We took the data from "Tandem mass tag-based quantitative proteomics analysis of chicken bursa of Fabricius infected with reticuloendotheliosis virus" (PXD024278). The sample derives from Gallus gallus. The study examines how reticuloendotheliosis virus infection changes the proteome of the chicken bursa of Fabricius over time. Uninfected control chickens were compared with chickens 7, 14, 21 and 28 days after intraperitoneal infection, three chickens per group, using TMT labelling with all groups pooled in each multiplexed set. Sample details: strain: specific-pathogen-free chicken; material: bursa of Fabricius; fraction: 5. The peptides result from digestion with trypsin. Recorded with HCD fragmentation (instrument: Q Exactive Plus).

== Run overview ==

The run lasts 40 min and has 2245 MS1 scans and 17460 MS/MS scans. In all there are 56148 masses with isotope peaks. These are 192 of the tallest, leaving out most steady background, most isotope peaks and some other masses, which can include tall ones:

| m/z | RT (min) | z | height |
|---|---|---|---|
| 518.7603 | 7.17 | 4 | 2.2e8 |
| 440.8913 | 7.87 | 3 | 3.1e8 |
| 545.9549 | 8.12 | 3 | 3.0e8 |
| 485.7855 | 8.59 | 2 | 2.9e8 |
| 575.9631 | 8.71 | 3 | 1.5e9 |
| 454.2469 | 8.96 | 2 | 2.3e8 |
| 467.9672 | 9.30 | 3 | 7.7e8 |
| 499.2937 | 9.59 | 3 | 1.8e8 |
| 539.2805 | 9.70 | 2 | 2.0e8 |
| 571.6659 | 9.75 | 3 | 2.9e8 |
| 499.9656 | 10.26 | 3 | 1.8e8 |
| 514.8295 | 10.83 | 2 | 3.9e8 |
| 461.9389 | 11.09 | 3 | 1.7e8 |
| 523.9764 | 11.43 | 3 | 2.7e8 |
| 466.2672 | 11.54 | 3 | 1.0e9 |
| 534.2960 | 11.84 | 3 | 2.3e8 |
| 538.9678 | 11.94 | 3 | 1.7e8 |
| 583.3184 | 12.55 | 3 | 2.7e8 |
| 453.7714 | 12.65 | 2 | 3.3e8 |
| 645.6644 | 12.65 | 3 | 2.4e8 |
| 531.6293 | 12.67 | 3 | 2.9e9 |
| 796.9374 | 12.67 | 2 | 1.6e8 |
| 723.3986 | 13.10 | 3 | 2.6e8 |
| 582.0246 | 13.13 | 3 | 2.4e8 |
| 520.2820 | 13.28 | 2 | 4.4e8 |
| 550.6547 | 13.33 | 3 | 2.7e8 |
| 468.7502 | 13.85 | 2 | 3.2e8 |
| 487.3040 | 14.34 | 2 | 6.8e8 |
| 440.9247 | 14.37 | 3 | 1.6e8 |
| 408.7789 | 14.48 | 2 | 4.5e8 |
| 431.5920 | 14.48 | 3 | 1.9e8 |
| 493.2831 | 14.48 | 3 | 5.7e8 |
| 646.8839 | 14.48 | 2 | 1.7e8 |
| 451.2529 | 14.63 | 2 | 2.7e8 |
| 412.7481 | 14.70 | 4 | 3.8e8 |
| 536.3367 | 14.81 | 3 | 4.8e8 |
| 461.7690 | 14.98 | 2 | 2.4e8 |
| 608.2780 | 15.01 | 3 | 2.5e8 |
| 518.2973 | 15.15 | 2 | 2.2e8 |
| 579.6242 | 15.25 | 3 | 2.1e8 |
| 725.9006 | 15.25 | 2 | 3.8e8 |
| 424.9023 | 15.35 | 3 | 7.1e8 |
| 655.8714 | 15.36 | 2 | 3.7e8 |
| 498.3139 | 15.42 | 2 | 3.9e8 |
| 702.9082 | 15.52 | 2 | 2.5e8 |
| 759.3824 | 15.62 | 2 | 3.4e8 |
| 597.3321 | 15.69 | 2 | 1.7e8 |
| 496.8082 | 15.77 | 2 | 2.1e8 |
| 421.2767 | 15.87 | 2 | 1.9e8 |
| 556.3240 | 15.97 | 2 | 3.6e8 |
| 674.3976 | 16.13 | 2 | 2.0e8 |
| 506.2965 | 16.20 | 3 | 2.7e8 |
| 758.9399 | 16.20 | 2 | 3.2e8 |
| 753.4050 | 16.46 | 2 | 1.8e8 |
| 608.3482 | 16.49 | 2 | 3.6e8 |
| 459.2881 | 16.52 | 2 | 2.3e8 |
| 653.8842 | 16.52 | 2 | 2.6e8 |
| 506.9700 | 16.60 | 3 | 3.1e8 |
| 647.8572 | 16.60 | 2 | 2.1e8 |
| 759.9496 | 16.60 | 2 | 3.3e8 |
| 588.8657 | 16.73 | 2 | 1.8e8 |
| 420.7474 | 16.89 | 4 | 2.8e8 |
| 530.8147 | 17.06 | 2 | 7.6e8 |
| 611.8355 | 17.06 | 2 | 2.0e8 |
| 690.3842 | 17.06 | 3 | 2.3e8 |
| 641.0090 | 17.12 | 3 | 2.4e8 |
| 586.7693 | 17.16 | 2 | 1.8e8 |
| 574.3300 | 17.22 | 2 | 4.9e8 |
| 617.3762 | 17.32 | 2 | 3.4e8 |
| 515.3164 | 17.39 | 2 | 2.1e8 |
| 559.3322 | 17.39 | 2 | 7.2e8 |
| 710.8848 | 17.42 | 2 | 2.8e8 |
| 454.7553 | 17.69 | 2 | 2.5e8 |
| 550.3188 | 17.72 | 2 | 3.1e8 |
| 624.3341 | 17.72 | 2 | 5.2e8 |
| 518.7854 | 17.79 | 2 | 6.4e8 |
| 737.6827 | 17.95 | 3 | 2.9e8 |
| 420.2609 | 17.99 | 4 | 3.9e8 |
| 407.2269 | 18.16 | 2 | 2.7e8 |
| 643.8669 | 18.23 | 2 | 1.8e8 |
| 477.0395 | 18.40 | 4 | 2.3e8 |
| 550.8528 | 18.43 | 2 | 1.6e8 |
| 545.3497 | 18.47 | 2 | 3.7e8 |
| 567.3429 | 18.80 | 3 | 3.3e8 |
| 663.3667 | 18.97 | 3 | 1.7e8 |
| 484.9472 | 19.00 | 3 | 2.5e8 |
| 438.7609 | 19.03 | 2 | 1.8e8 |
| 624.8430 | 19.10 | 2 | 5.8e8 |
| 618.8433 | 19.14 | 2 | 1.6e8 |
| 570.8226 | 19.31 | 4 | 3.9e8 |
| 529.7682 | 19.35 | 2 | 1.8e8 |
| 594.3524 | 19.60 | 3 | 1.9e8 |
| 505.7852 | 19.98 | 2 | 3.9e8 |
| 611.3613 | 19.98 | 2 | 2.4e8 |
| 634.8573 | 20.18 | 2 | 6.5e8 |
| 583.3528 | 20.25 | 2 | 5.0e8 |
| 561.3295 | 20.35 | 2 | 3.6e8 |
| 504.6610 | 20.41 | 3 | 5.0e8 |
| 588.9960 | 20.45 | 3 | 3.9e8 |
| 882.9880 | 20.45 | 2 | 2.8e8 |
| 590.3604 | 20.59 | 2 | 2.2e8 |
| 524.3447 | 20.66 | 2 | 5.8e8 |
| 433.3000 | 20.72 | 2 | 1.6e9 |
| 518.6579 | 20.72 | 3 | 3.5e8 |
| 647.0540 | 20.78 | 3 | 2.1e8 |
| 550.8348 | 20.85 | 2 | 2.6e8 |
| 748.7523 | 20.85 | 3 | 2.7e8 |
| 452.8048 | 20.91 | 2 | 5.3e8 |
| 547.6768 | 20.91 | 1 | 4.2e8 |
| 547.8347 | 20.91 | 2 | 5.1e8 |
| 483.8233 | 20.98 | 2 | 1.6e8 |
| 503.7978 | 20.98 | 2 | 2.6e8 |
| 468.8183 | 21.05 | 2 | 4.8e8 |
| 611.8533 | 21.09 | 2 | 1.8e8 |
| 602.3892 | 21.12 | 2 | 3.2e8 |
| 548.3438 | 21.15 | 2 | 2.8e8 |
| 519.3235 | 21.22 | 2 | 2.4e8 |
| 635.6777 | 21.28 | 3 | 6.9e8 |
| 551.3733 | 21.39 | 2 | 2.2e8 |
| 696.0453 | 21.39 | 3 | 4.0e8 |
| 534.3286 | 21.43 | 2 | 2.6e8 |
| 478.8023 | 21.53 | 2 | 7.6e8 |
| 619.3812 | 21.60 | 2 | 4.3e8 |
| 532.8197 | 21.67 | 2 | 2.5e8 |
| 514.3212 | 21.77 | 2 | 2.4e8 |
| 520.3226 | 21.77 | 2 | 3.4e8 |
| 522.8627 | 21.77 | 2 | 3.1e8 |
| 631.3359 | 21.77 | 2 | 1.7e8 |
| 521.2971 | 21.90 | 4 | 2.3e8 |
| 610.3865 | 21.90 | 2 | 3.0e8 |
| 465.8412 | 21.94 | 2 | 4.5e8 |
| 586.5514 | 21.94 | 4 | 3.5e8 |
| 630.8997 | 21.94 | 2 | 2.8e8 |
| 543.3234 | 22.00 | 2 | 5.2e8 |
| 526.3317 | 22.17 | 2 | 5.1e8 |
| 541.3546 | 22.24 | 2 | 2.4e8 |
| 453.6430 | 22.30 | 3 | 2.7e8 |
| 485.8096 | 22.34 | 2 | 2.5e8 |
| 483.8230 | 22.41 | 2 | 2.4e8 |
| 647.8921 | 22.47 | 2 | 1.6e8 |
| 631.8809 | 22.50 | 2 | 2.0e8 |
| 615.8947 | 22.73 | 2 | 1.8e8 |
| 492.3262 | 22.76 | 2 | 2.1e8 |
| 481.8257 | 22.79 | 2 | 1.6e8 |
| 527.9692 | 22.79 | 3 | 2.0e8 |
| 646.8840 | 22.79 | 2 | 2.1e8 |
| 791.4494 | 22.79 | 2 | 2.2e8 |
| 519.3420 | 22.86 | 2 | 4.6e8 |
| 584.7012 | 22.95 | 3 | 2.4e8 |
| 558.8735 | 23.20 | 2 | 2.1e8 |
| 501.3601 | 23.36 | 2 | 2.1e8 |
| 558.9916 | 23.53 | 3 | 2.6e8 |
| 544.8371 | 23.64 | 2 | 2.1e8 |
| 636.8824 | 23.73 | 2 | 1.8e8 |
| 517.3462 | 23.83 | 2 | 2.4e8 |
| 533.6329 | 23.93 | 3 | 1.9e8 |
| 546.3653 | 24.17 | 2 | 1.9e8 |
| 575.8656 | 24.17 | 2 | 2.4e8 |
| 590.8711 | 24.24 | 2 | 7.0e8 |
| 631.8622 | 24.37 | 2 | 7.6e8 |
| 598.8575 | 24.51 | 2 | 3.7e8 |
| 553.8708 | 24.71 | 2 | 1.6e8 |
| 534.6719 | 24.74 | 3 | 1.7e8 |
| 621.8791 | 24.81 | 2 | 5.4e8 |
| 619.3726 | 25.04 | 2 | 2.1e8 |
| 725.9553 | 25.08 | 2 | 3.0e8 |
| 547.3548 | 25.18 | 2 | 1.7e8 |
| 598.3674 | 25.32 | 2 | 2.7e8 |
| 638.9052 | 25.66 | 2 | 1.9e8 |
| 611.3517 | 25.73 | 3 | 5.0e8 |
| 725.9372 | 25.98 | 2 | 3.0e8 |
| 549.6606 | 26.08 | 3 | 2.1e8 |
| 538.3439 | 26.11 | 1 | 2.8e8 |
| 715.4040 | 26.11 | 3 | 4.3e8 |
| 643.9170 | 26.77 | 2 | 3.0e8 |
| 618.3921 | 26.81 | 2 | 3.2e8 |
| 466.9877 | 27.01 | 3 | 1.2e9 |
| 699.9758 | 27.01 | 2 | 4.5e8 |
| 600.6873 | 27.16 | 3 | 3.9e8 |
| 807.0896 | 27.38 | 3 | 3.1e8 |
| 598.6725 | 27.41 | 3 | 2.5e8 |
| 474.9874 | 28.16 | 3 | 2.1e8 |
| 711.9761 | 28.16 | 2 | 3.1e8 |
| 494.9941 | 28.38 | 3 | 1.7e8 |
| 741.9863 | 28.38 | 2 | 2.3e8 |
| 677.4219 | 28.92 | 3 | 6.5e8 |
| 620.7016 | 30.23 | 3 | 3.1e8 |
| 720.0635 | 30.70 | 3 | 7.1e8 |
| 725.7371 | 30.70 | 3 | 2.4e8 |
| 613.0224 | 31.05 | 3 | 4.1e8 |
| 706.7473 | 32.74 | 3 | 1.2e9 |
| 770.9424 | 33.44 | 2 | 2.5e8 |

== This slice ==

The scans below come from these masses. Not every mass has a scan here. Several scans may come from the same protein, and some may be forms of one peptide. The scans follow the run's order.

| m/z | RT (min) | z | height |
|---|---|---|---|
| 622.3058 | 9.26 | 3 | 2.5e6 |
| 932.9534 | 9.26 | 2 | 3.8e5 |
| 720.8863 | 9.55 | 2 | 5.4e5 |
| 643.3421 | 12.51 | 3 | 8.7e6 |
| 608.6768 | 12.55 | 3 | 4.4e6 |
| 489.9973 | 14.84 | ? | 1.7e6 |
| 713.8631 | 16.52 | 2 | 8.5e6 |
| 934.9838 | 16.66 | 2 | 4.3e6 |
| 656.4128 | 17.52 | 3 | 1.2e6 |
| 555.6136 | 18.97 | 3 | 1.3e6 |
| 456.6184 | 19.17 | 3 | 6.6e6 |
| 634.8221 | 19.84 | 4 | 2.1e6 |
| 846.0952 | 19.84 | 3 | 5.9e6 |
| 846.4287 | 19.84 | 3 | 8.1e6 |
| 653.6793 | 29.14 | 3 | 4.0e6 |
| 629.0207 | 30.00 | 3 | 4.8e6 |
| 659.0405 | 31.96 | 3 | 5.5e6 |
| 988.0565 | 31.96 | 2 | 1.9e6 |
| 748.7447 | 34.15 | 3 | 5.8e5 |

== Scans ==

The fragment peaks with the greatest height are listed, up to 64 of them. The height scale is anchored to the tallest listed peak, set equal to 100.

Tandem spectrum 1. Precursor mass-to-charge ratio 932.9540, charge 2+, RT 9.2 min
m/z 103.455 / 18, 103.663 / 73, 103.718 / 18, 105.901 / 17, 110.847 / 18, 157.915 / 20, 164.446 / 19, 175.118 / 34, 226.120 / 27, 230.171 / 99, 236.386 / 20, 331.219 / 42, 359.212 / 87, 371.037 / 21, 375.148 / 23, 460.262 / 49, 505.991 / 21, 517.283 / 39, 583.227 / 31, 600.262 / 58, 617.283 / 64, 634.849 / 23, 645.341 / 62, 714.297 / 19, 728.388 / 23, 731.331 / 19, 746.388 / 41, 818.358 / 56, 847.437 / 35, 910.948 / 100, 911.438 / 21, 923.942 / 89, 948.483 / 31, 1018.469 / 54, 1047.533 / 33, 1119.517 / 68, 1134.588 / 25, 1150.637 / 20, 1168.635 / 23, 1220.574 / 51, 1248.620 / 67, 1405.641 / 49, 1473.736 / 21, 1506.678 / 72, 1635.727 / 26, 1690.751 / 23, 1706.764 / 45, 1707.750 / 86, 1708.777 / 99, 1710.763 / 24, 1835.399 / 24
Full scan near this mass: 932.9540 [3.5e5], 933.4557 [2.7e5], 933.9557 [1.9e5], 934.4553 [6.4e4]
Proposed sequence: (tmt)-ETGQTTTVSNPQGC(cam)R, secure
From: Interferon regulatory factor 6 (IRF6, A0A8V1AAI9)
Matched peaks: y1 at 175.118, PQ internal at 226.120, whole tag at 230.171, a1 at 331.219, b1 at 359.212, y3-NH3 at 375.148, b2 at 460.262, b3 at 517.283, y5-NH3 at 600.262, y5 at 617.283, b4 at 645.341, y6-NH3 at 714.297, b5-H2O at 728.388, y6 at 731.331, b5 at 746.388, y7 at 818.358, b6 at 847.437, prec-H2O++ at 923.942, b7 at 948.483, y9 at 1018.469, b8 at 1047.533, y10 at 1119.517, b9 at 1134.588, y11 at 1220.574, b10 at 1248.620, y13 at 1405.641, b12 at 1473.736, y14 at 1506.678

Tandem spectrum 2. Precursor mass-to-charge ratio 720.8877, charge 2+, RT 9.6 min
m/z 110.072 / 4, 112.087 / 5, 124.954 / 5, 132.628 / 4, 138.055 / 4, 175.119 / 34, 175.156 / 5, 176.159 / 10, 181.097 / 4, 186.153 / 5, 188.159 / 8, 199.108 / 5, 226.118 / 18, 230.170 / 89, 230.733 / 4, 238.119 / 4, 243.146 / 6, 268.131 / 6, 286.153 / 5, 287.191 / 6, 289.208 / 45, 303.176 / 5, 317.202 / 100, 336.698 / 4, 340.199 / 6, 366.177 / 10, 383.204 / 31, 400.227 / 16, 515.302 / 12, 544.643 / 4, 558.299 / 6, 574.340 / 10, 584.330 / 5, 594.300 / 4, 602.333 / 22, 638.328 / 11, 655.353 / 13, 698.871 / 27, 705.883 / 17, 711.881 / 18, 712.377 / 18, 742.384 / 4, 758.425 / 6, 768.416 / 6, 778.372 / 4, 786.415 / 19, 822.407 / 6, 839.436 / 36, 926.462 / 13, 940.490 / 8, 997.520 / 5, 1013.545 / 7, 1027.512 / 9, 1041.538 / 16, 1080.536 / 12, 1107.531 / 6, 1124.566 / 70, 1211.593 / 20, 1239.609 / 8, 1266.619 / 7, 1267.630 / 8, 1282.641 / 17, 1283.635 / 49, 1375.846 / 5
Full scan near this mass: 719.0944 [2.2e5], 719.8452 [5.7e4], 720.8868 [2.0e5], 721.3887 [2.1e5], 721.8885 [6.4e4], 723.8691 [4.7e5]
Proposed sequence: (tmt)-SPTSPSPGTPQR, secure
From: ubiquitinyl hydrolase 1 (A0A8V1ALD4)
Matched peaks: imm. R-NH3 at 112.087, y1 at 175.119, PT-H2O internal at 181.097, PT internal at 199.108, PQ internal at 226.118, whole tag at 230.170, y2-NH3 at 286.153, a1 at 289.208, y2 at 303.176, b1 at 317.202, y3-NH3 at 383.204, y3 at 400.227, b3 at 515.302, y5 at 558.299, a4 at 574.340, b4 at 602.333, y6-NH3 at 638.328, y6 at 655.353, prec-H2O++ at 711.881, prec-NH3++ at 712.377, y7 at 742.384, a6 at 758.425, b6-H2O at 768.416, b6 at 786.415, y8-NH3 at 822.407, y8 at 839.436, y9 at 926.462, b8 at 940.490, a9 at 1013.545, y10 at 1027.512, b9 at 1041.538, y11-NH3 at 1107.531, y11 at 1124.566

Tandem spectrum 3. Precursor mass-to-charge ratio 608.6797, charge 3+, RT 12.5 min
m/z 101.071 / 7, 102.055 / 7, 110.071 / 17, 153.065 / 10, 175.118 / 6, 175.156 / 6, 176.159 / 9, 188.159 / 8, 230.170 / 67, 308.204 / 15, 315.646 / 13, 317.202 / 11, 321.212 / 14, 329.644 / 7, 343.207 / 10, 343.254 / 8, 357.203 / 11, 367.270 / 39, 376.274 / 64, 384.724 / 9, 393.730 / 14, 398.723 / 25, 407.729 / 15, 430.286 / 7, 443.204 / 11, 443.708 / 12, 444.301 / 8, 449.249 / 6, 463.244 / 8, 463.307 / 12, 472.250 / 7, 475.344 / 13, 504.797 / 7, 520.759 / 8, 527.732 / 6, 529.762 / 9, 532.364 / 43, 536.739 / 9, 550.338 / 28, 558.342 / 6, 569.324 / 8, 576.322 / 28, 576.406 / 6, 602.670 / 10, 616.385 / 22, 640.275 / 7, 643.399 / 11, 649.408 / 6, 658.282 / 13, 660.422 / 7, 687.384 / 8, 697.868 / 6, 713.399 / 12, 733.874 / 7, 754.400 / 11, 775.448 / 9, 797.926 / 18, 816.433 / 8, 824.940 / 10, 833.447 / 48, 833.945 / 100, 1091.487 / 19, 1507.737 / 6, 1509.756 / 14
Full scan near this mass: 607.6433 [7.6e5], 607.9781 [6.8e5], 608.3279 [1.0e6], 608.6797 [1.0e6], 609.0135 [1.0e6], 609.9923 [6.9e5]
Proposed sequence: (tmt)-SLQEEC(cam)DK(tmt)K(tmt), probable
From: Mediator of RNA polymerase II transcription subunit 22 (MED22, Q800L3)
Matched peaks: imm. Q at 101.071, imm. E at 102.055, whole tag at 230.170, b1 at 317.202, y2++ at 367.270, y1 at 376.274, b2 at 430.286, y4++ at 504.797, b3 at 558.342, y5++ at 569.324, prec-H2O+++ at 602.670, b4 at 687.384, y7++ at 697.868, y8++ at 754.400, b5 at 816.433, b7 at 1091.487

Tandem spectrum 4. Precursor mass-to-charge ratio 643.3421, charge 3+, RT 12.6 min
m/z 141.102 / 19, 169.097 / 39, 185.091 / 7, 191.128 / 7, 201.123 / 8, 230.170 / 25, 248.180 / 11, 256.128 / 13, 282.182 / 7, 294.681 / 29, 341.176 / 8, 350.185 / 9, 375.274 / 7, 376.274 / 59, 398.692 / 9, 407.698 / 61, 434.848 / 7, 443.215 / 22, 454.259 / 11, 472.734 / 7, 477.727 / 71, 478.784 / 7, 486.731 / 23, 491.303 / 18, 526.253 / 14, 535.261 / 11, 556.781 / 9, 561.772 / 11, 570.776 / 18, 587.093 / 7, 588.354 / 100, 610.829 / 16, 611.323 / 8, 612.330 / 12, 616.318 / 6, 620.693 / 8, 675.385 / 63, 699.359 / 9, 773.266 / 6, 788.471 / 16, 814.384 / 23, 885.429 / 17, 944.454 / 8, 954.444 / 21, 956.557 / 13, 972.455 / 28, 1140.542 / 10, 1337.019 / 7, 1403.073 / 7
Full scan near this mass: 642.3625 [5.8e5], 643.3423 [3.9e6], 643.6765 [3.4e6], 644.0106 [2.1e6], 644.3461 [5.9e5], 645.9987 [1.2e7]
Proposed sequence: (tmt)-SHSASDASPALSPDK(tmt), secure
From: LIM domain and actin binding 1 (LIMA1, A0A8V0ZRF8)
Matched peaks: PA-CO internal at 141.102, PA internal at 169.097, SP internal at 185.091, LS internal at 201.123, whole tag at 230.170, ASP internal at 256.128, PAL internal at 282.182, y3++ at 294.681, b5-H2O++ at 341.176, b5++ at 350.185, y1 at 376.274, b6-H2O++ at 398.692, b6++ at 407.698, b7++ at 443.215, b2 at 454.259, b8-H2O++ at 477.727, y7++ at 478.784, b8++ at 486.731, y2 at 491.303, b9-H2O++ at 526.253, b9++ at 535.261, b10-H2O++ at 561.772, b10++ at 570.776, y3 at 588.354, b4 at 612.330, y4 at 675.385, b5 at 699.359, y5 at 788.471, b6 at 814.384, b7 at 885.429, a8 at 944.454, b8-H2O at 954.444, y7 at 956.557, b8 at 972.455, b10 at 1140.542

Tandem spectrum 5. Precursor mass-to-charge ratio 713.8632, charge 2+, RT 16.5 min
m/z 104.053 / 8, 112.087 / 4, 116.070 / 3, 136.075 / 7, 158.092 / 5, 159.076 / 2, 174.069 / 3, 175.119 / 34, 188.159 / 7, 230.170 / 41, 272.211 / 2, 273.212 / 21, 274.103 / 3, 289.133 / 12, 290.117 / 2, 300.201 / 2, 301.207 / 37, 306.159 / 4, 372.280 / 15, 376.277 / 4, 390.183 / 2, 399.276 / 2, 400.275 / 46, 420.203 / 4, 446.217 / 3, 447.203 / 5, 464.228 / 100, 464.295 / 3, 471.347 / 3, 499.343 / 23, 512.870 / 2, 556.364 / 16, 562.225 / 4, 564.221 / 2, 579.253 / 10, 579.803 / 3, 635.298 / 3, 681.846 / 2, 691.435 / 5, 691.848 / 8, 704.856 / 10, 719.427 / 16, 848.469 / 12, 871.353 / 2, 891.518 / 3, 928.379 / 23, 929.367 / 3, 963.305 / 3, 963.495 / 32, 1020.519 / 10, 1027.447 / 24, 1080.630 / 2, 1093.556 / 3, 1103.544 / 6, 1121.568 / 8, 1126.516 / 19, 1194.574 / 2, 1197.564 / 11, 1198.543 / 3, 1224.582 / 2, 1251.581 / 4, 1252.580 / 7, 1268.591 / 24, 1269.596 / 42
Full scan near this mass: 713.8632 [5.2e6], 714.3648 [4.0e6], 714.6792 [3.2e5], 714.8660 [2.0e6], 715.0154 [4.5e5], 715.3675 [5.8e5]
Proposed sequence: (tmt)-AVVGYEDGTMR, secure
From: Angio-associated migratory cell protein (AAMP, A0A8V0Z8Z5)
Matched peaks: imm. M at 104.053, imm. R-NH3 at 112.087, imm. Y at 136.075, y1-NH3 at 158.092, GT internal at 159.076, y1 at 175.119, whole tag at 230.170, a1 at 273.212, DGT internal at 274.103, y2-NH3 at 289.133, GTM internal at 290.117, b1 at 301.207, y2 at 306.159, a2 at 372.280, y3-NH3 at 390.183, b2 at 400.275, y4-H2O at 446.217, y4-NH3 at 447.203, y4 at 464.228, a3 at 471.347, b3 at 499.343, b4 at 556.364, y5-NH3 at 562.225, y5 at 579.253, a5 at 691.435, prec-H2O++ at 704.856, b5 at 719.427, b6 at 848.469, y7 at 871.353, y8 at 928.379, b7 at 963.495, b8 at 1020.519, y9 at 1027.447, b9-H2O at 1103.544, b9 at 1121.568, y10 at 1126.516

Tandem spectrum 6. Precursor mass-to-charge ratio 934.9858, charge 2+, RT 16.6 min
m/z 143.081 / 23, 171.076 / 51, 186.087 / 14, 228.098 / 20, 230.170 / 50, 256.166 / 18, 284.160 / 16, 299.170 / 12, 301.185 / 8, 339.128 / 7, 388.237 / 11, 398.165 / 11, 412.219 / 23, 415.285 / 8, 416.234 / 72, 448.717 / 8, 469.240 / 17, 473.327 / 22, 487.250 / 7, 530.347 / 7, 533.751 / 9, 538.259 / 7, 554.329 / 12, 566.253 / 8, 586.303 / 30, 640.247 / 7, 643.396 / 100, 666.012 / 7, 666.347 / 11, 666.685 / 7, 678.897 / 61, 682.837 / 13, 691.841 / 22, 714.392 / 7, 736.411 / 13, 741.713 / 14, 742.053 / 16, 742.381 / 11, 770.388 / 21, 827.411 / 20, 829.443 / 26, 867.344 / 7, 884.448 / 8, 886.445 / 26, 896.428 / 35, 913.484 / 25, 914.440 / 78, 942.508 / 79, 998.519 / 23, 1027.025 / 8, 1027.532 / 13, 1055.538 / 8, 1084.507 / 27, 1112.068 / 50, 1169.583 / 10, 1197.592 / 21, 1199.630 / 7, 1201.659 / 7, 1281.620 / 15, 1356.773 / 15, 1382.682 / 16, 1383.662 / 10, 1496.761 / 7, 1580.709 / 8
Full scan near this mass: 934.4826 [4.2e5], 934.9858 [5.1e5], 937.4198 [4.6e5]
Proposed sequence: no peptide assigned

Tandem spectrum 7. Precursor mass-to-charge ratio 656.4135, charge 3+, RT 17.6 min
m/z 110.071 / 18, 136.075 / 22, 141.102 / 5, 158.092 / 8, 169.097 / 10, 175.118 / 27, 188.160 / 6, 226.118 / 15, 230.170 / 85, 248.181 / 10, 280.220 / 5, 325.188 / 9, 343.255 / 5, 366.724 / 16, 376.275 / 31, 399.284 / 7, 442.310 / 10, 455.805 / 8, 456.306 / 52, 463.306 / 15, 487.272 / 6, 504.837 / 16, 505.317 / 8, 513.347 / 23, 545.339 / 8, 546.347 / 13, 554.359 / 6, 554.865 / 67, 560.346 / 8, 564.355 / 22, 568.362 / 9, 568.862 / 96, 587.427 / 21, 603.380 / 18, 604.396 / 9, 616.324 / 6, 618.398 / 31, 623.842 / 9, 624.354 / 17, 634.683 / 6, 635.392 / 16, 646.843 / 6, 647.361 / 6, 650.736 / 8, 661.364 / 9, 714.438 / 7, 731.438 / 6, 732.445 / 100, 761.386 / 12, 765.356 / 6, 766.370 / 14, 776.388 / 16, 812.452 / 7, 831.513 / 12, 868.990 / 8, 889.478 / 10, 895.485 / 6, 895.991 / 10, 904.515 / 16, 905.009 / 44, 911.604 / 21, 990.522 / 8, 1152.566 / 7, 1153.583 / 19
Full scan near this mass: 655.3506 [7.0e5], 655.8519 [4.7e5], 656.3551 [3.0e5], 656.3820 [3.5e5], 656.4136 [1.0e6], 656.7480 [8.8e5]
Proposed sequence: (tmt)-K(tmt)PLNPQVPATSK(tmt), secure
From: Chromosome 1 open reading frame, human C3orf52 (C1H3ORF52, A0A8V0XD72)
Matched peaks: PA-CO internal at 141.102, PA internal at 169.097, PQ internal at 226.118, whole tag at 230.170, PLN internal at 325.188, y5++ at 366.724, y1 at 376.275, b3++ at 399.284, b4++ at 456.306, y2 at 463.306, b5++ at 504.837, y3-H2O at 546.347, b6-NH3++ at 560.346, y3 at 564.355, b6++ at 568.862, b1 at 587.427, b7++ at 618.398, y4 at 635.392, prec-NH3+++ at 650.736, y5-H2O at 714.438, y5 at 732.445, y6 at 831.513, b4 at 911.604

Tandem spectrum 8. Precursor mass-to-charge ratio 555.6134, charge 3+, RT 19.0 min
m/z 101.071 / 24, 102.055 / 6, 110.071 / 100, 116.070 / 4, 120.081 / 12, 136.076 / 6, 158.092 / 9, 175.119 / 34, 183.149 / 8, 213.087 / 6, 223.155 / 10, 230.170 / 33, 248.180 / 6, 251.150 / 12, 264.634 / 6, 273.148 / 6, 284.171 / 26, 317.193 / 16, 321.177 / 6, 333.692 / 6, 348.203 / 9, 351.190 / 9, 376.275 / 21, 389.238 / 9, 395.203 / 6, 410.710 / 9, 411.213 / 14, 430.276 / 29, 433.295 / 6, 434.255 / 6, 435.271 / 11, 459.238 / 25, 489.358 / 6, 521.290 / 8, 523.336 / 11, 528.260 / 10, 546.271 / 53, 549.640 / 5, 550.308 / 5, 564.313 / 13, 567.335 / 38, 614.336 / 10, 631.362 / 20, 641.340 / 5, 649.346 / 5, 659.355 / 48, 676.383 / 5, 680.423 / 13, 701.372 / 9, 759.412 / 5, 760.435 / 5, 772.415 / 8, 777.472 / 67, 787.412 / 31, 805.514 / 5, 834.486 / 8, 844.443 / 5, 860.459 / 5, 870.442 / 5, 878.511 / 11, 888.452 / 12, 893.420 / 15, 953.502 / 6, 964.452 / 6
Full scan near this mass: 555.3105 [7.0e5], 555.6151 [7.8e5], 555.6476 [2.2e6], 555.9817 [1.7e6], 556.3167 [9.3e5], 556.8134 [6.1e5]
Proposed sequence: (tmt)-FGSQEDAHEFLR, secure
From: ubiquitinyl hydrolase 1 (A0A8V1ALD4)
Matched peaks: imm. Q at 101.071, imm. E at 102.055, imm. H at 110.071, imm. F at 120.081, y1-NH3 at 158.092, y1 at 175.119, whole tag at 230.170, y5++ at 351.190, b2 at 434.255, y3 at 435.271, b3 at 521.290, y4 at 564.313, b4 at 649.346, y5 at 701.372, y6 at 772.415, b6 at 893.420, b7 at 964.452

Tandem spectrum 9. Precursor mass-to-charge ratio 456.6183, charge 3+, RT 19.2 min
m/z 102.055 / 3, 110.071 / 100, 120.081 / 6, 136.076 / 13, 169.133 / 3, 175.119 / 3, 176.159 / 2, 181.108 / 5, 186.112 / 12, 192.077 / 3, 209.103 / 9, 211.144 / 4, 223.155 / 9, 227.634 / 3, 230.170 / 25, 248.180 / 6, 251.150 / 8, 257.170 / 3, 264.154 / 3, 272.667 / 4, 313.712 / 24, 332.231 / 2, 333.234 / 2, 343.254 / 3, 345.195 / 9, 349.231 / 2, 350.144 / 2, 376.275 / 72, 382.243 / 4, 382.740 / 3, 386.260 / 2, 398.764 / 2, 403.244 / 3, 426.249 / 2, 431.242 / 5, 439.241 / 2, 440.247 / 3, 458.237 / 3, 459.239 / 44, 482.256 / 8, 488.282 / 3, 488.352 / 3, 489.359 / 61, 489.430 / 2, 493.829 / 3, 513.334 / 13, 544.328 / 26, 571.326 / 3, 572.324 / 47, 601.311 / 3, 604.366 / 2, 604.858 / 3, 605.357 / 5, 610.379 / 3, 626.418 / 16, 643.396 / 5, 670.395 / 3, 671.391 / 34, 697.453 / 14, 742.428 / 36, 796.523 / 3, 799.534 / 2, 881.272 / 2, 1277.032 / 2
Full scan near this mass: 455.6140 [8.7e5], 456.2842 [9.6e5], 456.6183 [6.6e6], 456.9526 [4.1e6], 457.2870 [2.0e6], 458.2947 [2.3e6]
Proposed sequence: (tmt)-DNIVAHLK(tmt), secure
From: Interferon regulatory factor 6 (IRF6, A0A8V1AAI9)
Matched peaks: imm. H at 110.071, AH-CO internal at 181.108, AH internal at 209.103, HL-CO internal at 223.155, whole tag at 230.170, HL internal at 251.150, y3++ at 313.712, b1 at 345.195, y4++ at 349.231, y1 at 376.275, y5++ at 398.764, a2 at 431.242, b6++ at 440.247, b2 at 459.239, y2 at 489.359, a3 at 544.328, b3 at 572.324, y3 at 626.418, a4 at 643.396, b4 at 671.391, y4 at 697.453, b5 at 742.428, y5 at 796.523

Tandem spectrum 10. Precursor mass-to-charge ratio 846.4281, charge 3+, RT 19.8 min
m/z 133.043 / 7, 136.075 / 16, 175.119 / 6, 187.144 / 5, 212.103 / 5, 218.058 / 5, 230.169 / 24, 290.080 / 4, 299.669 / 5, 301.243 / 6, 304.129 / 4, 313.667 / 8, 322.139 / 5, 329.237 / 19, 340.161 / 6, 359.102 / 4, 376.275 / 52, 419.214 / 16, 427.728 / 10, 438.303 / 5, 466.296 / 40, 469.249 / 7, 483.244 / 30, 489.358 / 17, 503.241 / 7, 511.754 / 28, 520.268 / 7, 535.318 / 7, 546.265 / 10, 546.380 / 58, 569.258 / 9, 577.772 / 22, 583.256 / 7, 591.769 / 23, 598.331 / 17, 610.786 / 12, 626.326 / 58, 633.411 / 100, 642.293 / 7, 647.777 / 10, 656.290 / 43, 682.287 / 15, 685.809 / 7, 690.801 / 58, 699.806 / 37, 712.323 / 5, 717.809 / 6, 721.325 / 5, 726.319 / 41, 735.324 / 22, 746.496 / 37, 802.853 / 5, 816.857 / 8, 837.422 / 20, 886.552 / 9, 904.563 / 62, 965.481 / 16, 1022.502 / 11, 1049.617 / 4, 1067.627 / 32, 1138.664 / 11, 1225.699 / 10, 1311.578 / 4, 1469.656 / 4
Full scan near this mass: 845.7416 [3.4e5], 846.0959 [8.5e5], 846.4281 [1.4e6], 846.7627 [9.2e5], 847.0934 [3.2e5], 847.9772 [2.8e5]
Proposed sequence: (tmt)-VHC(cam)PNQGC(cam)ESAYGTLSGLK(tmt) selected as M+1, secure
From: Zinc finger protein 512 (ZNF512, A0A8V0Y7S3)
Matched peaks: imm. C(cam) at 133.043, imm. Y at 136.075, PN internal at 212.103, GC(cam) internal at 218.058, whole tag at 230.169, C(cam)E internal at 290.080, a1 at 301.243, SAY-H2O internal at 304.129, b3++ at 313.667, SAY internal at 322.139, b1 at 329.237, PNQ internal at 340.161, y1 at 376.275, b5++ at 419.214, a2 at 438.303, b2 at 466.296, b6++ at 483.244, y2 at 489.358, b7-NH3++ at 503.241, b7++ at 511.754, y3 at 546.380, b8-NH3++ at 583.256, b8++ at 591.769, a3 at 598.331, b3 at 626.326, y4 at 633.411, b9-NH3++ at 647.777, b9++ at 656.290, b10-H2O++ at 690.801, b10++ at 699.806, b11-H2O++ at 726.319, b11++ at 735.324, y5 at 746.496, b12++ at 816.857, b5 at 837.422, y7-H2O at 886.552, y7 at 904.563, b6 at 965.481, b7 at 1022.502, y8-H2O at 1049.617, y8 at 1067.627, y9 at 1138.664, y10 at 1225.699, b9 at 1311.578

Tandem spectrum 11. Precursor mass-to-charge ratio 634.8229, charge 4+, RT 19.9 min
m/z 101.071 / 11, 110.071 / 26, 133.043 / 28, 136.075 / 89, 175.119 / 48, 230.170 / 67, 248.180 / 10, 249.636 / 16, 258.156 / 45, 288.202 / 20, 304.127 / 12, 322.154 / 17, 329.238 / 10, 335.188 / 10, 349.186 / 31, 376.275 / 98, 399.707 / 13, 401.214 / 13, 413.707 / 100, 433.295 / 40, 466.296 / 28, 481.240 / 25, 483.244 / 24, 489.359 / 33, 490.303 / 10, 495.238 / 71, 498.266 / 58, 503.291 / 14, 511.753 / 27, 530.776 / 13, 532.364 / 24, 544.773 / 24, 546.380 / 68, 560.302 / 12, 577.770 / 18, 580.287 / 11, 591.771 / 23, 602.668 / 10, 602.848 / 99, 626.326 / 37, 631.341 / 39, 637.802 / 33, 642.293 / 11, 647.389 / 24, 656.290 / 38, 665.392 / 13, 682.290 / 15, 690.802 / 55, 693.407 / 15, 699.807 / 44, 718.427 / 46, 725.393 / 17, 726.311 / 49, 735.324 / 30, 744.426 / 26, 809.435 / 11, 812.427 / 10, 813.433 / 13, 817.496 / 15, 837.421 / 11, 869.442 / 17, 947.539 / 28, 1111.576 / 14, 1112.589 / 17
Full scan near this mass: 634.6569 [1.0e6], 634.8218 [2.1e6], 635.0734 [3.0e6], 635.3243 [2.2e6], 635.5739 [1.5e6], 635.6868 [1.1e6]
Proposed sequence: (tmt)-VHC(cam)PNQGC(cam)ESAYGTLSGLK(tmt), secure
From: Zinc finger protein 512 (ZNF512, A0A8V0Y7S3)
Matched peaks: imm. Q at 101.071, imm. H at 110.071, imm. C(cam) at 133.043, imm. Y at 136.075, whole tag at 230.170, b1 at 329.238, y1 at 376.275, b2 at 466.296, b6++ at 483.244, y2 at 489.359, b7++ at 511.753, y3 at 546.380, b8++ at 591.771, b3 at 626.326, b9++ at 656.290, b10-H2O++ at 690.802, b10++ at 699.807, b11++ at 735.324, b5 at 837.421
Probable second peptide in the scan: (tmt)-LC(cam)QLC(cam)QGSGGIPPER (3+), giving y1 at 175.119, y3 at 401.214, y4 at 498.266, b3 at 631.341, y7 at 725.393, b4 at 744.426, y8 at 812.427, y9 at 869.442

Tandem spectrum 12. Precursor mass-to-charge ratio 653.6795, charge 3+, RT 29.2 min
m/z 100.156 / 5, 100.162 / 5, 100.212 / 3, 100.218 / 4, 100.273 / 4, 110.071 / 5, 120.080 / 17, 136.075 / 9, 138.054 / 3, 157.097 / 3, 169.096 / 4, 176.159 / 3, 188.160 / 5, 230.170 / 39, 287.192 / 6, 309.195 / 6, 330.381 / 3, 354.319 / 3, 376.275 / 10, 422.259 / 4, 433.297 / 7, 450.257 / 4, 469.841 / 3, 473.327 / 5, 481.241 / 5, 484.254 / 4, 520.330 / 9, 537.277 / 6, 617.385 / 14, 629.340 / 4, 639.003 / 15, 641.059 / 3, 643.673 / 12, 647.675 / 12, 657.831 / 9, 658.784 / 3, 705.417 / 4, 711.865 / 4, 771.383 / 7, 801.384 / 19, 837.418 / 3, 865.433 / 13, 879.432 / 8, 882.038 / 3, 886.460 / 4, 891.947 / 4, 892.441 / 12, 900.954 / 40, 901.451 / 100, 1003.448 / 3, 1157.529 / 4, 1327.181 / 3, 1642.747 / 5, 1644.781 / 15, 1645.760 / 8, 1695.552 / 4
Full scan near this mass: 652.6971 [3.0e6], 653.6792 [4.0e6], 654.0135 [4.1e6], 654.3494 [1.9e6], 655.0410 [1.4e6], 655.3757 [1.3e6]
Proposed sequence: unidentified

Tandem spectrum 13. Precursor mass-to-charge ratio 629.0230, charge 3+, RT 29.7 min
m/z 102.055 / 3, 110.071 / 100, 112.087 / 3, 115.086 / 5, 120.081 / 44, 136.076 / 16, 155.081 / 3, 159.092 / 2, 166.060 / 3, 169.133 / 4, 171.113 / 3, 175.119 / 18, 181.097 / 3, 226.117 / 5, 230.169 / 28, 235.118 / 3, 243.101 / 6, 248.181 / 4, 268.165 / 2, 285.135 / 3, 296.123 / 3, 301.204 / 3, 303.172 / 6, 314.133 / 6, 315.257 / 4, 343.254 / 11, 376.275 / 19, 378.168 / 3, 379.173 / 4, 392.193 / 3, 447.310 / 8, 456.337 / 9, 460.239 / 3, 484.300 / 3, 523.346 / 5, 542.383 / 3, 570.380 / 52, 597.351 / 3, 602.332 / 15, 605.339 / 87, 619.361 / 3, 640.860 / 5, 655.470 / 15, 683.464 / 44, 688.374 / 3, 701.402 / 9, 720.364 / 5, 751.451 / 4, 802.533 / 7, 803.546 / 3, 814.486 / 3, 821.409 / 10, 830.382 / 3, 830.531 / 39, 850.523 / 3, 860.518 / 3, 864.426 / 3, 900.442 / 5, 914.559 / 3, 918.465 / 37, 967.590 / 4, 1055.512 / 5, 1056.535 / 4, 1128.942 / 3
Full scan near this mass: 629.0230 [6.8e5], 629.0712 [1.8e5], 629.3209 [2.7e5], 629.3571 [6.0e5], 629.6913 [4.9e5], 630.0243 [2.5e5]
Proposed sequence: (tmt)-LLNIFHPTDPVAYR, secure
From: DDHD domain containing 1 (DDHD1, A0A8V0YYF2)
Matched peaks: imm. H at 110.071, imm. R-NH3 at 112.087, imm. F at 120.081, imm. Y at 136.076, VA internal at 171.113, y1 at 175.119, whole tag at 230.169, HP internal at 235.118, PVA internal at 268.165, FH internal at 285.135, PTD-H2O internal at 296.123, y5++ at 303.172, PTD internal at 314.133, a1 at 315.257, b1 at 343.254, y3-NH3 at 392.193, b2 at 456.337, b6++ at 484.300, a3 at 542.383, b3 at 570.380, y5 at 605.339, b9++ at 640.860, a4 at 655.470, b4 at 683.464, y6 at 720.364, a5 at 802.533, y7 at 821.409, b5 at 830.531, y8 at 918.465, b6 at 967.590

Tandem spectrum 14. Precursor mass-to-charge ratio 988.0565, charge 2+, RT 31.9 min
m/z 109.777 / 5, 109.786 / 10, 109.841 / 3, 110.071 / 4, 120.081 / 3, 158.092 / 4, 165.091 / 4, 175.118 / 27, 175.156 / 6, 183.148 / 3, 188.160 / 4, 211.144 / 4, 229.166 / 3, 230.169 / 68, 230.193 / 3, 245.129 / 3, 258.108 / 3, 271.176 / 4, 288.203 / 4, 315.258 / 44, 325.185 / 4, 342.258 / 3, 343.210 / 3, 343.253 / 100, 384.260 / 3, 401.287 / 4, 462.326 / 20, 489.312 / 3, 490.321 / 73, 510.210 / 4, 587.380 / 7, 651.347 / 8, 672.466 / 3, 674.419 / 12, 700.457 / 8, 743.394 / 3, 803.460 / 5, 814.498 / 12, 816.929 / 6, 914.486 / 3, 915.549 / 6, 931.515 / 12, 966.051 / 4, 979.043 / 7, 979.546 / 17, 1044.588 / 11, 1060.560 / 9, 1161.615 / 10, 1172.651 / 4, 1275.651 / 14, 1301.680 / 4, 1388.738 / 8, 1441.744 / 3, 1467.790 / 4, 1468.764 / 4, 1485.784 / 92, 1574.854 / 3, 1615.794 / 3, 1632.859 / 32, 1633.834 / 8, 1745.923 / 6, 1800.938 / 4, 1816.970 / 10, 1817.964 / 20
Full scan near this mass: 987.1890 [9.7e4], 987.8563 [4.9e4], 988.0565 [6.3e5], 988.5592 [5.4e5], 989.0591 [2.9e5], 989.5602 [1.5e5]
Proposed sequence: (tmt)-LFPLNTEQESSVLLR, secure
From: Pre-rRNA-processing protein TSR1 homolog (SMG6, A0A8V1ANL1)
Matched peaks: imm. F at 120.081, y1-NH3 at 158.092, y1 at 175.118, PL-CO internal at 183.148, PL internal at 211.144, whole tag at 230.169, FP internal at 245.129, EQ internal at 258.108, y2-NH3 at 271.176, y2 at 288.203, a1 at 315.258, PLN internal at 325.185, b1 at 343.253, y3-NH3 at 384.260, y3 at 401.287, a2 at 462.326, b2 at 490.321, b3 at 587.380, a4 at 672.466, y6 at 674.419, b4 at 700.457, y13++ at 743.394, y7 at 803.460, b5 at 814.498, y14++ at 816.929, y8-NH3 at 914.486, b6 at 915.549, y8 at 931.515, prec-H2O++ at 979.043, prec-NH3++ at 979.546, b7 at 1044.588, y9 at 1060.560, y10 at 1161.615, b8 at 1172.651, y11 at 1275.651, b9 at 1301.680, b10 at 1388.738, y13-H2O at 1467.790, y13-NH3 at 1468.764, y13 at 1485.784, y14 at 1632.859

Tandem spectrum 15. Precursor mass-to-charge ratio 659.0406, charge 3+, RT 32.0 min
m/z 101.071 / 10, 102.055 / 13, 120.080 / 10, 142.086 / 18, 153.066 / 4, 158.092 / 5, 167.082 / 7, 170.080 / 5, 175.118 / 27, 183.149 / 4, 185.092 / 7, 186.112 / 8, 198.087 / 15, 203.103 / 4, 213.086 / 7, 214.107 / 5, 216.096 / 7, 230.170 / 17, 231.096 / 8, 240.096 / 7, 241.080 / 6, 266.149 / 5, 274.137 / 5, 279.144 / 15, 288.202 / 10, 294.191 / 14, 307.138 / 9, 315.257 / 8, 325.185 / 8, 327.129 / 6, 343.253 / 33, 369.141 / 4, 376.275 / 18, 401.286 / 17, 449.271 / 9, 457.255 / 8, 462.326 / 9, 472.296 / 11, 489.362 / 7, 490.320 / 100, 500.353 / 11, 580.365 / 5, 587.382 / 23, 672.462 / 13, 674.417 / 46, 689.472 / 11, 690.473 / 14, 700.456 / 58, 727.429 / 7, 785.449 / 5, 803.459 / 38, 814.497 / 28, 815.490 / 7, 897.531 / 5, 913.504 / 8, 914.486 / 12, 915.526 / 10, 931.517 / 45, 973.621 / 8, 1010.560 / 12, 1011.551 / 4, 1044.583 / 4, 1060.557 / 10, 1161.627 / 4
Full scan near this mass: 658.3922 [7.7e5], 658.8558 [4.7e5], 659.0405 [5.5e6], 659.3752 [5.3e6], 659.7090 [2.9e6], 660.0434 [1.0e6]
Same neutral mass as scan 14, at another charge and at about the same time. Recurring here: scan 14's b7, y1, y2, y3, y6, y7, y8 and y9.
Proposed sequence: (tmt)-LFPLNTEQESSVLLR, secure
From: Pre-rRNA-processing protein TSR1 homolog (SMG6, A0A8V1ANL1)
Matched peaks: imm. Q at 101.071, imm. E at 102.055, imm. F at 120.080, y1-NH3 at 158.092, y1 at 175.118, NT-H2O internal at 198.087, TE-CO internal at 203.103, TE-H2O internal at 213.086, NT internal at 216.096, whole tag at 230.170, TE internal at 231.096, SSV internal at 274.137, y2 at 288.202, a1 at 315.257, PLN internal at 325.185, b1 at 343.253, y3 at 401.286, y8-H2O++ at 457.255, a2 at 462.326, b2 at 490.320, y4 at 500.353, a4 at 672.462, y6 at 674.417, b4 at 700.456, y7-H2O at 785.449, y7 at 803.459, b5 at 814.497, b6-H2O at 897.531, y8-H2O at 913.504, y8-NH3 at 914.486, y8 at 931.517, b7 at 1044.583, y9 at 1060.557

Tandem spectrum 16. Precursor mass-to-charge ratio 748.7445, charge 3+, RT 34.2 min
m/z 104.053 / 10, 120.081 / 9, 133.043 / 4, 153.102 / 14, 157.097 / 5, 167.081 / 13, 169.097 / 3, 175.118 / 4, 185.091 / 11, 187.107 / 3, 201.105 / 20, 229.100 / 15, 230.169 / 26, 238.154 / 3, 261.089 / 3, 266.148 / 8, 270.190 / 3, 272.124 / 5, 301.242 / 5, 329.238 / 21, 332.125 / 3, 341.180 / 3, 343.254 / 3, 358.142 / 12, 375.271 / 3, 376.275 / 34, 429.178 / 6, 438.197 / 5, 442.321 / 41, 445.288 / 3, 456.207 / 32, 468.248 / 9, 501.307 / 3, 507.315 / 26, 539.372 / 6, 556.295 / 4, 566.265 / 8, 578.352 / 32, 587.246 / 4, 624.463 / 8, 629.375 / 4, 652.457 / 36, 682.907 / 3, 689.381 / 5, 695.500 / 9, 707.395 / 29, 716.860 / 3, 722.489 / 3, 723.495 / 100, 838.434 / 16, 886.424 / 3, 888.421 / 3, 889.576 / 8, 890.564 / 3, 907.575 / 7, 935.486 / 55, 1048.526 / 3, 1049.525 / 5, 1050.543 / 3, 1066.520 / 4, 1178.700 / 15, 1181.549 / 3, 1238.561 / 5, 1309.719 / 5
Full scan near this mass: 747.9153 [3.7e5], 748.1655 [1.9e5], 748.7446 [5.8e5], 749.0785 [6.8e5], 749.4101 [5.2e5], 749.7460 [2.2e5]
Proposed sequence: (tmt)-VLPLAPSVGDMPMEAMK(tmt), secure
From: CD74 molecule (CD74, A0A8V0YMJ9)
Matched peaks: imm. M at 104.053, VG internal at 157.097, PS-H2O internal at 167.081, AP internal at 169.097, PS internal at 185.091, SV internal at 187.107, MP-CO internal at 201.105, MP internal at 229.100, whole tag at 230.169, ME internal at 261.089, VGD internal at 272.124, a1 at 301.242, b1 at 329.238, MEA internal at 332.125, PSVG internal at 341.180, PME internal at 358.142, y1 at 376.275, PMEA internal at 429.178, b2 at 442.321, PSVGD internal at 456.207, y6++ at 468.248, y2 at 507.315, b3 at 539.372, y3 at 578.352, PSVGDM internal at 587.246, a4 at 624.463, b4 at 652.457, y4-H2O at 689.381, a5 at 695.500, y4 at 707.395, b5 at 723.495, y5 at 838.434, b7-H2O at 889.576, b7 at 907.575, y6 at 935.486, y7-H2O at 1048.526, y7 at 1066.520, b10 at 1178.700, y8 at 1181.549, y9 at 1238.561

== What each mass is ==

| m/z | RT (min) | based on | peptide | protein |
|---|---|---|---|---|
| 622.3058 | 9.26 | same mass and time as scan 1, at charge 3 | (tmt)-ETGQTTTVSNPQGC(cam)R | IRF6 |
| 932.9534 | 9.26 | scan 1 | (tmt)-ETGQTTTVSNPQGC(cam)R | IRF6 |
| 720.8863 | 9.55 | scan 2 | (tmt)-SPTSPSPGTPQR | ubiquitinyl hydrolase 1 (A0A8V1ALD4) |
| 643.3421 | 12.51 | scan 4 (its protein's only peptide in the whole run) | (tmt)-SHSASDASPALSPDK(tmt) | LIMA1 (rests on one peptide) |
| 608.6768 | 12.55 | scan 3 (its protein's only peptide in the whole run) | (tmt)-SLQEEC(cam)DK(tmt)K(tmt) | MED22 (rests on one peptide) |
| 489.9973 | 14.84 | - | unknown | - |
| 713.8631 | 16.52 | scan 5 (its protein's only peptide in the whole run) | (tmt)-AVVGYEDGTMR | AAMP (rests on one peptide) |
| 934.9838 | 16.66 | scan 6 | unknown | - |
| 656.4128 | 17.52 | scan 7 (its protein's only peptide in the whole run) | (tmt)-K(tmt)PLNPQVPATSK(tmt) | C1H3ORF52 (rests on one peptide) |
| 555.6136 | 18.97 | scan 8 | (tmt)-FGSQEDAHEFLR | ubiquitinyl hydrolase 1 (A0A8V1ALD4) |
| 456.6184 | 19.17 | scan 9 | (tmt)-DNIVAHLK(tmt) | IRF6 |
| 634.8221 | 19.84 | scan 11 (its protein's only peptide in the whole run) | (tmt)-VHC(cam)PNQGC(cam)ESAYGTLSGLK(tmt) | ZNF512 (rests on one peptide) |
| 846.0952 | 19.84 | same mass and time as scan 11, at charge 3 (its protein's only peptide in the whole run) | (tmt)-VHC(cam)PNQGC(cam)ESAYGTLSGLK(tmt) | ZNF512 (rests on one peptide) |
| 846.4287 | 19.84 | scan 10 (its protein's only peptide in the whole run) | (tmt)-VHC(cam)PNQGC(cam)ESAYGTLSGLK(tmt) selected as M+1 | ZNF512 (rests on one peptide) |
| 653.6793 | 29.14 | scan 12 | unknown | - |
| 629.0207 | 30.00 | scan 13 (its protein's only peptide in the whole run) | (tmt)-LLNIFHPTDPVAYR | DDHD1 (rests on one peptide) |
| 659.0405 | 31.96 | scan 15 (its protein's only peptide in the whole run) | (tmt)-LFPLNTEQESSVLLR | SMG6 (rests on one peptide) |
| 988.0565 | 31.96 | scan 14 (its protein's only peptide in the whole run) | (tmt)-LFPLNTEQESSVLLR | SMG6 (rests on one peptide) |
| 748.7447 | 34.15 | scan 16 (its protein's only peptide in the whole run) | (tmt)-VLPLAPSVGDMPMEAMK(tmt) | CD74 (rests on one peptide) |

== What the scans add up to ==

- Scans 1 and 9: 2 peptides of Interferon regulatory factor 6 (IRF6, A0A8V1AAI9). These scans cover residues 248-262 and 442-449 of its 478 residues.
- Scans 2 and 8: 2 peptides of ubiquitinyl hydrolase 1 (A0A8V1ALD4). These scans cover residues 205-216 and 570-581 of its 1020 residues.